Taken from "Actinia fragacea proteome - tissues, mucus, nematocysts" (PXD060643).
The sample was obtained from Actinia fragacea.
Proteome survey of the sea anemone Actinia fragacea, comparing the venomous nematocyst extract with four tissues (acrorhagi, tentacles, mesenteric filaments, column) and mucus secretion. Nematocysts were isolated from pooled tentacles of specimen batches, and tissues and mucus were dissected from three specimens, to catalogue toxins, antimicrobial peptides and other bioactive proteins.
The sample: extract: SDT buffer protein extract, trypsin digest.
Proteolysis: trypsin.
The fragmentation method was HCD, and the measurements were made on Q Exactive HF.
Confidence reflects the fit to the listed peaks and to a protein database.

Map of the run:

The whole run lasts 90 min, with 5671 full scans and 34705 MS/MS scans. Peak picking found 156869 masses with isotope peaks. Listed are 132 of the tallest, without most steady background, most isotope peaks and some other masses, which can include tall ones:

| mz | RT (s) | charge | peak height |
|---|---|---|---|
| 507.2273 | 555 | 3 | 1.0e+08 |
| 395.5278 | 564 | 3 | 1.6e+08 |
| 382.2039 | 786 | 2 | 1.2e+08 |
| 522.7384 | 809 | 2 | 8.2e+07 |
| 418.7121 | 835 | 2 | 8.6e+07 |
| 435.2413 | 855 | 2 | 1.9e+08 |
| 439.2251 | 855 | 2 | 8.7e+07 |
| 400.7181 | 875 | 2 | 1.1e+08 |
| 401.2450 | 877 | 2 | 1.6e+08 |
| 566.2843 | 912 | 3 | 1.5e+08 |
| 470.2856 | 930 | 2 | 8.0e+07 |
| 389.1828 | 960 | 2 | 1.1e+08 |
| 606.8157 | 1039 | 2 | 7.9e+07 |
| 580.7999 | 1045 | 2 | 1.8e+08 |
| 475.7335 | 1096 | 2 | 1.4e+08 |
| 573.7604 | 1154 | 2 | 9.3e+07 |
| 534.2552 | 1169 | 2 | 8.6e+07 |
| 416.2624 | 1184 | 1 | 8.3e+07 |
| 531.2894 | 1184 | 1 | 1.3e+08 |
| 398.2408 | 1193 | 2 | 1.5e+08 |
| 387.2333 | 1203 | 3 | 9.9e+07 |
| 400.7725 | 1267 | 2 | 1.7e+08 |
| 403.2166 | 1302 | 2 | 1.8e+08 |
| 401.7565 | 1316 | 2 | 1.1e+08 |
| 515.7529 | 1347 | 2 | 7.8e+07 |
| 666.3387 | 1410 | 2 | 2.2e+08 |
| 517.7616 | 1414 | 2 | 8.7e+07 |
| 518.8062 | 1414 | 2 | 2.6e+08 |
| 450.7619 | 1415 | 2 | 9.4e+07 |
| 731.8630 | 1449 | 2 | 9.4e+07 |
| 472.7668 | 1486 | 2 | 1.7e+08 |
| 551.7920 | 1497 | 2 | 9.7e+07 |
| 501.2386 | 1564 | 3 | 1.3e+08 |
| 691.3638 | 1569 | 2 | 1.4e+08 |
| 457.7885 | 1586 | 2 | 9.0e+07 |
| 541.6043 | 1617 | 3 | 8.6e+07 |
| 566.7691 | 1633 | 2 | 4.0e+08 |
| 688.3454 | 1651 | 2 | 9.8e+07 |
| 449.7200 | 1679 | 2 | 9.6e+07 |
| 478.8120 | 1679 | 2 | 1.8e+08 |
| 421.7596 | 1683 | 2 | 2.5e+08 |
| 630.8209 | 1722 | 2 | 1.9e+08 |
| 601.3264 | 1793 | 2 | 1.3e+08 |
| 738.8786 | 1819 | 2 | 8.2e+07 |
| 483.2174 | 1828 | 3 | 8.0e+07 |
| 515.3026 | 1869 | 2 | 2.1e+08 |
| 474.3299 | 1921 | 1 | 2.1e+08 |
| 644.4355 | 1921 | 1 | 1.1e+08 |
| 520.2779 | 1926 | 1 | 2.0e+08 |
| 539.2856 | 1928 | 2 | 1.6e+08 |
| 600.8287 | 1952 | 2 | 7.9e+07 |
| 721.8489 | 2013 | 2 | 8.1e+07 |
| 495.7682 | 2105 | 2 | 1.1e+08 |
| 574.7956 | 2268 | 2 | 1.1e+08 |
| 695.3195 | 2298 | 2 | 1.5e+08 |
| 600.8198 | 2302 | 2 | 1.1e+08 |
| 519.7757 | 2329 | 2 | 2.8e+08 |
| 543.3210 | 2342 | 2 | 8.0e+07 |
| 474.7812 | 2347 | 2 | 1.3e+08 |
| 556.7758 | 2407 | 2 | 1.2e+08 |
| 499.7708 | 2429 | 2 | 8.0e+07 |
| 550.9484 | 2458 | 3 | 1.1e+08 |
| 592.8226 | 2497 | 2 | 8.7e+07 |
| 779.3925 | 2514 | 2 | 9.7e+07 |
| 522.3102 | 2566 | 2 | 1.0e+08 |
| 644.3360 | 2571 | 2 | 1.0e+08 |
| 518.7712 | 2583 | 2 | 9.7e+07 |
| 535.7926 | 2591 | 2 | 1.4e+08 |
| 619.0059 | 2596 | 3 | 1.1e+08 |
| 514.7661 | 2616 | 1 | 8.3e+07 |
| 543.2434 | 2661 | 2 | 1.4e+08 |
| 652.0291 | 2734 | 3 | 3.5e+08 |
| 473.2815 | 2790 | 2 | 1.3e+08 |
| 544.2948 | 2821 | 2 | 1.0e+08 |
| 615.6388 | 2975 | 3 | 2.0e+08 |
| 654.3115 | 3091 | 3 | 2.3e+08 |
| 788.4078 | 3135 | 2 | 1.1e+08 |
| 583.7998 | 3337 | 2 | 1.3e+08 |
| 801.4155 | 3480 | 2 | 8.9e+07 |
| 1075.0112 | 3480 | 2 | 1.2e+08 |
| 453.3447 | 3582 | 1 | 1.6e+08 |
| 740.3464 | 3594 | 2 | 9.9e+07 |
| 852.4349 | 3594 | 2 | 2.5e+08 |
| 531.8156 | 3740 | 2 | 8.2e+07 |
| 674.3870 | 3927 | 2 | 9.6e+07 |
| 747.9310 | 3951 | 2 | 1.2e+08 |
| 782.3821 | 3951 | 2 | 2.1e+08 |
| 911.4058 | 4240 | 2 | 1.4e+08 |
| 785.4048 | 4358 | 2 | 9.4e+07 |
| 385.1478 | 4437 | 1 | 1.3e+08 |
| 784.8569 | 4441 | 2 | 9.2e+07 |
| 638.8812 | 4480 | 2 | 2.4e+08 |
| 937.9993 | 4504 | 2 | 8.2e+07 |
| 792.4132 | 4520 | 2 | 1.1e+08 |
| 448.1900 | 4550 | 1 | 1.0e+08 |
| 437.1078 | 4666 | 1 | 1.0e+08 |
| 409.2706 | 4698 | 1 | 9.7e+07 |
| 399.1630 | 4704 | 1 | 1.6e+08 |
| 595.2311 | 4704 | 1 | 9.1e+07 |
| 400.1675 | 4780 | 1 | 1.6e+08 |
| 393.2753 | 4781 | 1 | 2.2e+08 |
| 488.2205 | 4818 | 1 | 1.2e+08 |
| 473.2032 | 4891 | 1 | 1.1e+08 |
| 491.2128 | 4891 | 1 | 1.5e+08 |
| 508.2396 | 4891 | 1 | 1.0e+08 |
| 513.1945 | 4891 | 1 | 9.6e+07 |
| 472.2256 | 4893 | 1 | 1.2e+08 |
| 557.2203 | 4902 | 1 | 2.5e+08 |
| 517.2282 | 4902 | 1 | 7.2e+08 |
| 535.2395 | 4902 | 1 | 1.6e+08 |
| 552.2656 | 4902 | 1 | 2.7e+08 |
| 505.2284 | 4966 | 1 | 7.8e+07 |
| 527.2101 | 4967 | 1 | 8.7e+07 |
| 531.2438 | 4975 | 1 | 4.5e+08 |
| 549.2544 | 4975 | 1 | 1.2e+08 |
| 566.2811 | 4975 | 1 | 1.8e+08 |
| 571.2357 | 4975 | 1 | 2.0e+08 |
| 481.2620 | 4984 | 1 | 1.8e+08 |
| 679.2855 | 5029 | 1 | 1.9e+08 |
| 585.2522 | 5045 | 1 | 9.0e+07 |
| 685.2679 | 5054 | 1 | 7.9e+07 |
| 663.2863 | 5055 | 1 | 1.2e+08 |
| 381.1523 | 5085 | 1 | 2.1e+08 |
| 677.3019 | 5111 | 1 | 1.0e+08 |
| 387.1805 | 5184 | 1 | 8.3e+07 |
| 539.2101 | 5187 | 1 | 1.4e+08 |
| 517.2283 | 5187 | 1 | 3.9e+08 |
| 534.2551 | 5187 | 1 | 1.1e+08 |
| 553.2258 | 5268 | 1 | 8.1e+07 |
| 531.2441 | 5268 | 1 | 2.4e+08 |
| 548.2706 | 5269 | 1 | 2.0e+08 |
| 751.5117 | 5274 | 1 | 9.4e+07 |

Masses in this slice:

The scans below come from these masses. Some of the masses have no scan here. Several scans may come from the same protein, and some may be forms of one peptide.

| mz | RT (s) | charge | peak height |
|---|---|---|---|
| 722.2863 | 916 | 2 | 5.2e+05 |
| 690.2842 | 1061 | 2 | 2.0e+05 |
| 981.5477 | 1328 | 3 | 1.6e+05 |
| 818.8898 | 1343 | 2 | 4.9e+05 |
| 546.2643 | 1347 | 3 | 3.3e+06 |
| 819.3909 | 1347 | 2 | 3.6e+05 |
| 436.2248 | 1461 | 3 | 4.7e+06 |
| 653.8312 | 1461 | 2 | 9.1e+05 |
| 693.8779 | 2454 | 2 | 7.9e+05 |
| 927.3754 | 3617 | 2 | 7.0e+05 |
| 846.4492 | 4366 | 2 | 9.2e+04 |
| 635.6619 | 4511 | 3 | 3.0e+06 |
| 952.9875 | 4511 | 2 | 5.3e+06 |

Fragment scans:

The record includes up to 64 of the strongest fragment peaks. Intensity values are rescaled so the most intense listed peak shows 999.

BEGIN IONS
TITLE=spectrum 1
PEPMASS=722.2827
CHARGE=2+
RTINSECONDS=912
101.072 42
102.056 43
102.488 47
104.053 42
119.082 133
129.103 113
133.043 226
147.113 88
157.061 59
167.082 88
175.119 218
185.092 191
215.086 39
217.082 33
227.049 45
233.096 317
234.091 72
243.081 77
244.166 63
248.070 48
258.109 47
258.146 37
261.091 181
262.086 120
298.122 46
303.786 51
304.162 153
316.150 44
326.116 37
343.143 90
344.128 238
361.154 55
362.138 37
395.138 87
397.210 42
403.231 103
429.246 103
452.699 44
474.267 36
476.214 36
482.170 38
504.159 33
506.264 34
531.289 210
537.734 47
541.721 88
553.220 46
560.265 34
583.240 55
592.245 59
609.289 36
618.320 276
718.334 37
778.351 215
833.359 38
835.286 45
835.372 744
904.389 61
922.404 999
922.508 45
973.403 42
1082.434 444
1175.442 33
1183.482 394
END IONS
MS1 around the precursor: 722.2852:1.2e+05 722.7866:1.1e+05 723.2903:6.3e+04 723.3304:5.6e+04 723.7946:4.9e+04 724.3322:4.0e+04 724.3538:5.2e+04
Fragment assignments: 175.119 (y1), 304.162 (y2), 403.231 (y3), 474.267 (y4), 531.289 (y5), 618.320 (y6), 778.351 (y7), 835.372 (y8), 922.404 (y9), 1082.434 (y10), 541.721 (y10 2+), 1183.482 (y11), 592.245 (y11 2+), 261.091 (b2), 362.138 (b3), 904.389 (y9-H2O), 452.699 (y9-H2O 2+), 583.240 (y11-H2O 2+), 243.081 (b2-H2O), 344.128 (b3-H2O), 504.159 (b4-H2O), 102.056 (a1), 233.096 (a2), 234.091 (TC[Carbamidomethyl]-CO internal), 248.070 (C[Carbamidomethyl]S internal), 262.086 (TC[Carbamidomethyl] internal), 104.053 (immonium M), 133.043 (immonium C(cam))
Proposed peptide: EMTC[Carbamidomethyl]SGC[Carbamidomethyl]SGAVER, probability 0.90

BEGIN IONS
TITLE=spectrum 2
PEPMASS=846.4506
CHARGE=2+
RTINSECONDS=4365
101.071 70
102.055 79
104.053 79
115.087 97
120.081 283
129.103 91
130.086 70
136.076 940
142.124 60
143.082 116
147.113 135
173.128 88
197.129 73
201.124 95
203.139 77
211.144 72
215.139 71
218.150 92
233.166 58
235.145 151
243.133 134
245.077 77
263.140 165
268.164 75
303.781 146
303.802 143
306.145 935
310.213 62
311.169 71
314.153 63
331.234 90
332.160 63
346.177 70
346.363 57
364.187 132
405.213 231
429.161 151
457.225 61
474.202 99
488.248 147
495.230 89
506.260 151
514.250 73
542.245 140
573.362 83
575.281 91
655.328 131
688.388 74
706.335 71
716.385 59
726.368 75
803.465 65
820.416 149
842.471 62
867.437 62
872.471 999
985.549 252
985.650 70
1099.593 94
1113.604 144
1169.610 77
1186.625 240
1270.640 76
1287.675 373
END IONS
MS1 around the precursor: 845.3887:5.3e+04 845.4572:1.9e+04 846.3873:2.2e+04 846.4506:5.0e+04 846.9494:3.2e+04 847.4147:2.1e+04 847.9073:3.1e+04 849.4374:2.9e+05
Fragment assignments: 147.113 (y1), 218.150 (y2), 331.234 (y3), 573.362 (y5), 688.388 (y6), 872.471 (y8), 985.549 (y9), 1099.593 (y10), 1186.625 (y11), 1287.675 (y12), 143.082 (b1), 306.145 (b2), 405.213 (b3), 506.260 (b4), 820.416 (b7), 129.103 (y1-H2O), 130.086 (y1-NH3), 201.124 (y2-NH3), 1169.610 (y11-NH3), 1270.640 (y12-NH3), 488.248 (b4-H2O), 575.281 (b5-H2O), 115.087 (a1), 211.144 (LP internal), 215.139 (EI-CO internal), 235.145 (YV-CO internal), 243.133 (EI internal), 245.077 (DE internal), 263.140 (YV internal), 346.177 (YVT-H2O internal), 364.187 (YVT internal), 429.161 (PSDE internal), 542.245 (PSDEI internal), 655.328 (PSDEIL internal), 102.055 (immonium E), 136.076 (immonium Y)
Proposed peptide: [Carbamyl]-VYVTSNLPSDEILAK, probability 0.85; alternatively anything else, probability 0.15

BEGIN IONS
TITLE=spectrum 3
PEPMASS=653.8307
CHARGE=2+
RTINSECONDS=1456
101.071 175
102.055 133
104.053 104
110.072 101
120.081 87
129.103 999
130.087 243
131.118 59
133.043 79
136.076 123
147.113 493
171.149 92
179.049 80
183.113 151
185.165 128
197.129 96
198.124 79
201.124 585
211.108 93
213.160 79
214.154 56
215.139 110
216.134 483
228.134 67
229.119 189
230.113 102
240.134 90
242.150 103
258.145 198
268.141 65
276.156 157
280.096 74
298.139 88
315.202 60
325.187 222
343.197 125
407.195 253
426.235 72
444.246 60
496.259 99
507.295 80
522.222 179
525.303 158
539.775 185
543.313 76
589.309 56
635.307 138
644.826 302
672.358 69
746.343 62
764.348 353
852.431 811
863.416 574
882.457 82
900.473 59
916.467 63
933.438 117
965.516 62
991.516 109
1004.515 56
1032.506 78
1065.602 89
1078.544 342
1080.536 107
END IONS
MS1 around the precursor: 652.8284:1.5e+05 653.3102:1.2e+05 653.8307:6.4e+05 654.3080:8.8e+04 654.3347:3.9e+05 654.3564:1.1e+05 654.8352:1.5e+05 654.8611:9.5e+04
Fragment assignments: 147.113 (y1), 276.156 (y2), 407.195 (y3), 522.222 (y4), 635.307 (y5), 764.348 (y6), 863.416 (y7), 991.516 (y8), 496.259 (y8 2+), 1078.544 (y9), 539.775 (y9 2+), 589.309 (y10 2+), 229.119 (b2), 444.246 (b4), 543.313 (b5), 672.358 (b6), 900.473 (b8), 129.103 (y1-H2O), 130.087 (y1-NH3), 258.145 (y2-H2O), 746.343 (y6-H2O), 211.108 (b2-H2O), 298.139 (b3-H2O), 426.235 (b4-H2O), 525.303 (b5-H2O), 882.457 (b8-H2O), 102.055 (a1), 201.124 (a2), 644.826 (precursor-H2O 2+), 198.124 (SK-H2O internal), 216.134 (SK internal), 315.202 (VSK internal), 104.053 (immonium M)
Proposed peptide: EVSKVEIDMEK, probability 0.99

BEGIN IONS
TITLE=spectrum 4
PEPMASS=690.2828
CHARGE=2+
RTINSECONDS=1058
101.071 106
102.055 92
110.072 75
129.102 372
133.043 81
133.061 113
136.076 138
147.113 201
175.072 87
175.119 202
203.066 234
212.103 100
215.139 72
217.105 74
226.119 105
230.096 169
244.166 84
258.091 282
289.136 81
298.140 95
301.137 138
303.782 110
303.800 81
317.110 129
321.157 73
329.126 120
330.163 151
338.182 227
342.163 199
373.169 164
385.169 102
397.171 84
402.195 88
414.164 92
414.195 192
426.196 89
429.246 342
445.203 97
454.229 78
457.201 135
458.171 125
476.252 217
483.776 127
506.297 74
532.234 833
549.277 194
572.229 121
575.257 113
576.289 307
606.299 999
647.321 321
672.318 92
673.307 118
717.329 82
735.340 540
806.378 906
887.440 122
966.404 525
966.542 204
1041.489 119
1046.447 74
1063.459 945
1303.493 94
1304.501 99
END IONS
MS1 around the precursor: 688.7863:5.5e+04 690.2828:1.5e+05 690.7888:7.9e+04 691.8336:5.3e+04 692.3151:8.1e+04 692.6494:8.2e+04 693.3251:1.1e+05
Fragment assignments: 175.119 (y1), 338.182 (y2), 549.277 (y4), 606.299 (y5), 735.340 (y6), 806.378 (y7), 966.404 (y8), 1063.459 (y9), 532.234 (y9 2+), 203.066 (b2), 317.110 (b3), 414.164 (b4), 321.157 (y2-NH3), 717.329 (y6-H2O), 175.072 (a2), 212.103 (NP internal), 230.096 (PC[Carbamidomethyl]-CO internal), 258.091 (PC[Carbamidomethyl] internal), 329.126 (PC[Carbamidomethyl]A internal), 458.171 (PC[Carbamidomethyl]AE internal), 102.055 (immonium E), 133.043 (immonium C(cam)), 136.076 (immonium Y)
Proposed peptide: SDNPC[Carbamidomethyl]AEGPNYR, probability 0.90

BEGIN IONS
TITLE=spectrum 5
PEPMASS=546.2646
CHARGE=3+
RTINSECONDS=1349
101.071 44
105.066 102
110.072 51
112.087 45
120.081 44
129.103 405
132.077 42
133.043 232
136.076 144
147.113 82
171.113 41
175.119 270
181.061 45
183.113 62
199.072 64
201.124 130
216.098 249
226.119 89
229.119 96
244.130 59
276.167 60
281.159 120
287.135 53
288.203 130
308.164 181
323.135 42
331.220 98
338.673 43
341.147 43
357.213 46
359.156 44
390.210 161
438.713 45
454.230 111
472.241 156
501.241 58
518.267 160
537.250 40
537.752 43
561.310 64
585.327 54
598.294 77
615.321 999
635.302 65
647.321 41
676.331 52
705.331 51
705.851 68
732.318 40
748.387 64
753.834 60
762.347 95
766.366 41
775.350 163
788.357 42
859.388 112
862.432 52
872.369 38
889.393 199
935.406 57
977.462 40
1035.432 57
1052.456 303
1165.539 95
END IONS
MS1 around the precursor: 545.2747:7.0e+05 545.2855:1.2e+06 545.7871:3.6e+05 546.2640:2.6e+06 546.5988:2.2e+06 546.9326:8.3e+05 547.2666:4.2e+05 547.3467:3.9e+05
Fragment assignments: 175.119 (y1), 276.167 (y2), 390.210 (y3), 518.267 (y4), 615.321 (y5), 308.164 (y5 2+), 775.350 (y6), 889.393 (y7), 1052.456 (y8), 1165.539 (y9), 647.321 (y10 2+), 762.347 (y12 2+), 229.119 (b2), 472.241 (b4), 585.327 (b5), 748.387 (b6), 862.432 (b7), 501.241 (y4-NH3), 598.294 (y5-NH3), 872.369 (y7-NH3), 1035.432 (y8-NH3), 753.834 (y12-NH3 2+), 454.230 (b4-H2O), 201.124 (a2), 216.098 (NT internal), 226.119 (PQ internal), 244.130 (DK internal), 357.213 (DKL internal), 359.156 (DDK internal), 101.071 (immonium Q), 112.087 (immonium R-NH3), 133.043 (immonium C(cam)), 136.076 (immonium Y)
Proposed peptide: IDDKLYNC[Carbamidomethyl]PQNTR, probability 0.99

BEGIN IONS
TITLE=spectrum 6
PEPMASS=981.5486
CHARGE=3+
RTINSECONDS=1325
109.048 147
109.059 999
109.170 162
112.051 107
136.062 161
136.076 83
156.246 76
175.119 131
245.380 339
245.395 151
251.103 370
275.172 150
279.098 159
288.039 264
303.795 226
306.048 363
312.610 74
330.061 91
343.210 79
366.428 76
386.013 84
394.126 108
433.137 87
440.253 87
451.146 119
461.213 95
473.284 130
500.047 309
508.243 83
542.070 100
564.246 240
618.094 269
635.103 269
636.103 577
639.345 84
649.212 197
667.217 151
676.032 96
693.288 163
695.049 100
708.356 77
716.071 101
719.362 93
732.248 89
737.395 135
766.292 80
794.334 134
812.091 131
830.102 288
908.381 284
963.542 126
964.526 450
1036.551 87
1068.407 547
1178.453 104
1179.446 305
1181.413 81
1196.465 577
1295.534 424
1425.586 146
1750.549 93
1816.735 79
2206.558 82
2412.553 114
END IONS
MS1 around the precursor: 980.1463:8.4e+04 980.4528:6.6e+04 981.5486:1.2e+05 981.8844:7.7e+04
Fragment assignments: no ion series assigned
Proposed peptide: unidentified

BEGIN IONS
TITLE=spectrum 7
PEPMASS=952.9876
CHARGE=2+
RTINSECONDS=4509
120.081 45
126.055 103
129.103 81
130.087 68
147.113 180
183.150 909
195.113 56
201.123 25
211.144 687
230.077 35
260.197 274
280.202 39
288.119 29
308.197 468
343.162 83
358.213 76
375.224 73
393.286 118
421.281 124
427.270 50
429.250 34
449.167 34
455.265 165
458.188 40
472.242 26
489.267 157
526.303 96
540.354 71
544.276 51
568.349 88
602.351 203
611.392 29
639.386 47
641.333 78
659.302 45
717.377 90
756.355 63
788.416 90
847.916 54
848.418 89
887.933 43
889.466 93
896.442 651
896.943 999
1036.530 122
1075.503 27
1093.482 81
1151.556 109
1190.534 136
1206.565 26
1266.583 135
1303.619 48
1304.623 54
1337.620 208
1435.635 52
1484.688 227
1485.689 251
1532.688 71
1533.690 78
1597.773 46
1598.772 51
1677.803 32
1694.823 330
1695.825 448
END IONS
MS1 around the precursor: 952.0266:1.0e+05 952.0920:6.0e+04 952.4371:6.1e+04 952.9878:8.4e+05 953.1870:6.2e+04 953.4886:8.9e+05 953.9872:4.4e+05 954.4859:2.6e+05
Fragment assignments: 147.113 (y1), 260.197 (y2), 375.224 (y3), 489.267 (y4), 602.351 (y5), 717.377 (y6), 788.416 (y7), 889.466 (y8), 1036.530 (y9), 1151.556 (y10), 1266.583 (y11), 1337.620 (y12), 1484.688 (y13), 1597.773 (y14), 1694.823 (y15), 847.916 (y15 2+), 896.442 (y16 2+), 211.144 (b2), 308.197 (b3), 421.281 (b4), 568.349 (b5), 639.386 (b6), 1303.619 (b12), 129.103 (y1-H2O), 130.087 (y1-NH3), 472.242 (y4-NH3), 1677.803 (y15-NH3), 887.933 (y16-NH3 2+), 183.150 (a2), 280.202 (a3), 393.286 (a4), 540.354 (a5), 611.392 (a6), 195.113 (PP internal), 230.077 (ND internal), 288.119 (TAD internal), 343.162 (DIN internal), 358.213 (PIF internal), 429.250 (PIFA internal), 449.167 (FADD internal), 455.265 (PPIF internal), 458.188 (DIND internal), 526.303 (PPIFA internal), 544.276 (PIFAD internal), 641.333 (PPIFAD internal), 659.302 (PIFADD internal), 120.081 (immonium F), 848.418 (y15 2+ isotope), 896.943 (y16 2+ isotope), 1304.623 (b12 isotope), 1485.689 (y13 isotope), 1598.772 (y14 isotope), 1695.825 (y15 isotope)
Proposed peptide: LPPIFADDFTADINDIK, probability 0.99

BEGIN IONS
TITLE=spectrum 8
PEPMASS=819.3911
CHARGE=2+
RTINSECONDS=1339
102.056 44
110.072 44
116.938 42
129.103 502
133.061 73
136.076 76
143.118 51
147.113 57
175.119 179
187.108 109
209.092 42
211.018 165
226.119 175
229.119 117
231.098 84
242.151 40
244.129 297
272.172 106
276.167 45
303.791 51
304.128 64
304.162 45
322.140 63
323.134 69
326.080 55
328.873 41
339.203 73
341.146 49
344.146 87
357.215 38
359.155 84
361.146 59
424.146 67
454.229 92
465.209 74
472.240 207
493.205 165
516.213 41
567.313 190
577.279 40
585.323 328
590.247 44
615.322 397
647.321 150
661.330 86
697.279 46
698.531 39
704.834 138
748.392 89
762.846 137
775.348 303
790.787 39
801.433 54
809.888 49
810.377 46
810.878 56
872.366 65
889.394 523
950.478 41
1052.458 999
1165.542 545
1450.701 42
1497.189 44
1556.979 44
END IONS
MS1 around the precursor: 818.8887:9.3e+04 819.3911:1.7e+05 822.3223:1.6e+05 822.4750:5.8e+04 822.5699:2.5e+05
Fragment assignments: 175.119 (y1), 276.167 (y2), 615.322 (y5), 775.348 (y6), 889.394 (y7), 1052.458 (y8), 1165.542 (y9), 647.321 (y10 2+), 704.834 (y11 2+), 229.119 (b2), 344.146 (b3), 472.240 (b4), 585.323 (b5), 748.392 (b6), 872.366 (y7-NH3), 454.229 (b4-H2O), 567.313 (b5-H2O), 809.888 (precursor-H2O 2+), 810.377 (precursor-NH3 2+), 226.119 (PQ internal), 244.129 (DK internal), 357.215 (DKL internal), 359.155 (DDK internal), 136.076 (immonium Y), 810.878 (precursor-NH3 2+ isotope)
Proposed peptide: IDDKLYNC[Carbamidomethyl]PQNTR isolated at M+1, probability 0.99

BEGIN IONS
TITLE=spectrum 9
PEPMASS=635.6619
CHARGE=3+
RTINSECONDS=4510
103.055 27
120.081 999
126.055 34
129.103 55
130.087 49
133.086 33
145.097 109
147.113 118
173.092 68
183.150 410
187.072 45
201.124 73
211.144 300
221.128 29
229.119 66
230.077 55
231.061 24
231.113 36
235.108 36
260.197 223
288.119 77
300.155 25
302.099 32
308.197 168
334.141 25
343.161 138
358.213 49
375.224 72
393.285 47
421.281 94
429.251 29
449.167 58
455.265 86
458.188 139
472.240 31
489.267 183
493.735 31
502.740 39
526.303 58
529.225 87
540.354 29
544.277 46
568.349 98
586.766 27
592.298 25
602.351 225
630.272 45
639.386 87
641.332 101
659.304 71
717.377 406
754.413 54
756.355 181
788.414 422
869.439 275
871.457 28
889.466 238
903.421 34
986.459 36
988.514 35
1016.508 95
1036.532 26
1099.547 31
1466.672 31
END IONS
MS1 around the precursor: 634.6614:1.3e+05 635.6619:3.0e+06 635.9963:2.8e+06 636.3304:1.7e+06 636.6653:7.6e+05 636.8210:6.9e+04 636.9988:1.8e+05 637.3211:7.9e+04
Same neutral mass as scan 7, in a different charge state and at about the same time. Shared peaks include that scan's y2, y3, y4, y5, y6, y7, y8 and y9.
Fragment assignments: 147.113 (y1), 260.197 (y2), 375.224 (y3), 489.267 (y4), 602.351 (y5), 717.377 (y6), 788.414 (y7), 889.466 (y8), 1036.532 (y9), 211.144 (b2), 308.197 (b3), 421.281 (b4), 568.349 (b5), 639.386 (b6), 754.413 (b7), 869.439 (b8), 1016.508 (b9), 129.103 (y1-H2O), 130.087 (y1-NH3), 472.240 (y4-NH3), 871.457 (y8-H2O), 1466.672 (y13-H2O), 1099.547 (b10-H2O), 183.150 (a2), 393.285 (a4), 540.354 (a5), 988.514 (a9), 145.097 (TA-CO internal), 173.092 (TA internal), 187.072 (AD internal), 201.124 (DI-CO internal), 229.119 (DI internal), 230.077 (ND internal), 231.061 (DD internal), 288.119 (TAD internal), 300.155 (ADI internal), 302.099 (ADD internal), 334.141 (FAD internal), 343.161 (DIN internal), 358.213 (PIF internal), 429.251 (PIFA internal), 449.167 (FADD internal), 455.265 (PPIF internal), 458.188 (DIND internal), 526.303 (PPIFA internal), 544.277 (PIFAD internal), 641.332 (PPIFAD internal), 659.304 (PIFADD internal), 120.081 (immonium F)
Proposed peptide: LPPIFADDFTADINDIK, probability 0.99

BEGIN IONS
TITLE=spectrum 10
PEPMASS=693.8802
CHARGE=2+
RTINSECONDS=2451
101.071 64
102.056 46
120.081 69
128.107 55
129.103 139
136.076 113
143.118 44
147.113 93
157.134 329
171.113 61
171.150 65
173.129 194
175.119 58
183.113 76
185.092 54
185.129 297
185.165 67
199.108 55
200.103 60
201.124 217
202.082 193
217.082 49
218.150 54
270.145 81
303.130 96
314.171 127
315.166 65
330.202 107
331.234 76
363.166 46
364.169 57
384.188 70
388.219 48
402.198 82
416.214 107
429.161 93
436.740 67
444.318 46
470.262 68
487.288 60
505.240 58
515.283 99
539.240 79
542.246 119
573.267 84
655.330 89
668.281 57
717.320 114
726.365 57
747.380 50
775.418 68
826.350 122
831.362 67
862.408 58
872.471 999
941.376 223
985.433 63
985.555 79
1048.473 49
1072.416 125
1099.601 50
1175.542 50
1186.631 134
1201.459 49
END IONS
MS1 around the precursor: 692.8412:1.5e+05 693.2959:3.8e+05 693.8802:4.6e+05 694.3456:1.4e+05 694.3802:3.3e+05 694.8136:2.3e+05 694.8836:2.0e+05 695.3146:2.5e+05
Against scan 2, the neutral mass is about 305.14 Da lighter. Shared peaks include that scan's y1, y2, y3, y8, y9, y10 and y11. Shifted by that mass: scan 2's b4 to 201.124 (b2 here), b7 to 515.283 (b5 here).
Fragment assignments: 147.113 (y1), 218.150 (y2), 331.234 (y3), 444.318 (y4), 775.418 (y7), 872.471 (y8), 436.740 (y8 2+), 985.555 (y9), 1099.601 (y10), 1186.631 (y11), 201.124 (b2), 402.198 (b4), 515.283 (b5), 129.103 (y1-H2O), 183.113 (b2-H2O), 270.145 (b3-H2O), 384.188 (b4-H2O), 173.129 (a2), 487.288 (a5), 303.130 (TSN internal), 315.166 (SNL internal), 416.214 (TSNL internal), 429.161 (PSDE internal), 542.246 (PSDEI internal), 655.330 (PSDEIL internal), 102.056 (immonium E)
Proposed peptide: VTSNLPSDEILAK, probability 0.99

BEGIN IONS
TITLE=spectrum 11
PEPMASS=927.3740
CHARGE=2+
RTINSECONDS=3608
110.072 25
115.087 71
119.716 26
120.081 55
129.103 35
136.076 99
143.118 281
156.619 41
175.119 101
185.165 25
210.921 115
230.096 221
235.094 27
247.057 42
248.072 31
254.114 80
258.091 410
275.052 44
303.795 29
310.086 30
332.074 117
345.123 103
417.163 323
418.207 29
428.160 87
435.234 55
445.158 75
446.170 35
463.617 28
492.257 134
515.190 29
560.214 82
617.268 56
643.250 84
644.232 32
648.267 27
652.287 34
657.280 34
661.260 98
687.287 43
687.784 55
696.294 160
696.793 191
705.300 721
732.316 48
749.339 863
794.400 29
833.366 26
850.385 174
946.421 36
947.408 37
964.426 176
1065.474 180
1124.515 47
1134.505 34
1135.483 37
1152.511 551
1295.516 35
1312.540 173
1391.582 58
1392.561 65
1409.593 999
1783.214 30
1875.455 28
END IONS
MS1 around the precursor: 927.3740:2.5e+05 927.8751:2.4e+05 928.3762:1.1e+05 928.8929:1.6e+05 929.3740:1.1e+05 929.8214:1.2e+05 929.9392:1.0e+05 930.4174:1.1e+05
Fragment assignments: 175.119 (y1), 435.234 (y3), 492.257 (y4), 652.287 (y5), 749.339 (y6), 850.385 (y7), 964.426 (y8), 1065.474 (y9), 1152.511 (y10), 1312.540 (y11), 1409.593 (y12), 705.300 (y12 2+), 275.052 (b2), 332.074 (b3), 445.158 (b4), 418.207 (y3-NH3), 732.316 (y6-NH3), 833.366 (y7-NH3), 946.421 (y8-H2O), 947.408 (y8-NH3), 1134.505 (y10-H2O), 1135.483 (y10-NH3), 1295.516 (y11-NH3), 648.267 (y11-NH3 2+), 1391.582 (y12-H2O), 1392.561 (y12-NH3), 696.294 (y12-H2O 2+), 696.793 (y12-NH3 2+), 247.057 (a2), 417.163 (a4), 230.096 (PC[Carbamidomethyl]-CO internal), 248.072 (C[Carbamidomethyl]S internal), 258.091 (PC[Carbamidomethyl] internal), 345.123 (PC[Carbamidomethyl]S internal), 446.170 (PC[Carbamidomethyl]ST internal), 560.214 (PC[Carbamidomethyl]STN internal), 661.260 (PC[Carbamidomethyl]STNT internal), 136.076 (immonium Y)
Proposed peptide: C[Pyro-carbamidomethyl]MGIPC[Carbamidomethyl]STNTPC[Carbamidomethyl]GPYR, probability 0.75; alternatively anything else, probability 0.25

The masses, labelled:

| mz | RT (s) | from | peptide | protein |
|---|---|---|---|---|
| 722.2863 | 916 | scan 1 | EMTC[Carbamidomethyl]SGC[Carbamidomethyl]SGAVER | Copper transport protein ATOX1 (A0A6P8J5W7) |
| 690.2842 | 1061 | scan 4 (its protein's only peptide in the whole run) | SDNPC[Carbamidomethyl]AEGPNYR | Cilia- and flagella-associated protein 410-like (A0A6P8HP66) (rests on one peptide) |
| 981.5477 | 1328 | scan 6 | unknown | - |
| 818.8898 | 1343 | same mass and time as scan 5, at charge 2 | IDDKLYNC[Carbamidomethyl]PQNTR | Uncharacterized protein LOC116297541 (A0A6P8I287) |
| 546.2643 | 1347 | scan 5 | IDDKLYNC[Carbamidomethyl]PQNTR | Uncharacterized protein LOC116297541 (A0A6P8I287) |
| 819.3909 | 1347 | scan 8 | IDDKLYNC[Carbamidomethyl]PQNTR isolated at M+1 | Uncharacterized protein LOC116297541 (A0A6P8I287) |
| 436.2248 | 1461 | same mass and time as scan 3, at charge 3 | EVSKVEIDMEK | Copper transport protein ATOX1 (A0A6P8J5W7) |
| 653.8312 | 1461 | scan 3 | EVSKVEIDMEK | Copper transport protein ATOX1 (A0A6P8J5W7) |
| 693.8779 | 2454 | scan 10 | VTSNLPSDEILAK | Copper transport protein ATOX1 (A0A6P8J5W7) |
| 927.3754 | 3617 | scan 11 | C[Pyro-carbamidomethyl]MGIPC[Carbamidomethyl]STNTPC[Carbamidomethyl]GPYR (uncertain) | Uncharacterized protein LOC116297541 (A0A6P8I287), if the peptide is right |
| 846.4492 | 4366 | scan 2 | [Carbamyl]-VYVTSNLPSDEILAK | Copper transport protein ATOX1 (A0A6P8J5W7) |
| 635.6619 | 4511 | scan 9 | LPPIFADDFTADINDIK | Uncharacterized protein LOC116297541 (A0A6P8I287) |
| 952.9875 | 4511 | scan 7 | LPPIFADDFTADINDIK | Uncharacterized protein LOC116297541 (A0A6P8I287) |

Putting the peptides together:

- Scans 1, 2, 3 and 10: 4 peptides of Copper transport protein ATOX1 (LOC116308773, A0A6P8J5W7, Actinia tenebrosa). These scans cover residues 10-22, 29-39 and 42-56 of its 70 residues.
- Scans 5, 7, 8 and 9: 2 peptides of Uncharacterized protein LOC116297541 (LOC116297541, A0A6P8I287, Actinia tenebrosa). These scans cover residues 53-65 and 84-100 of its 287 residues. Scan 11 may belong here too.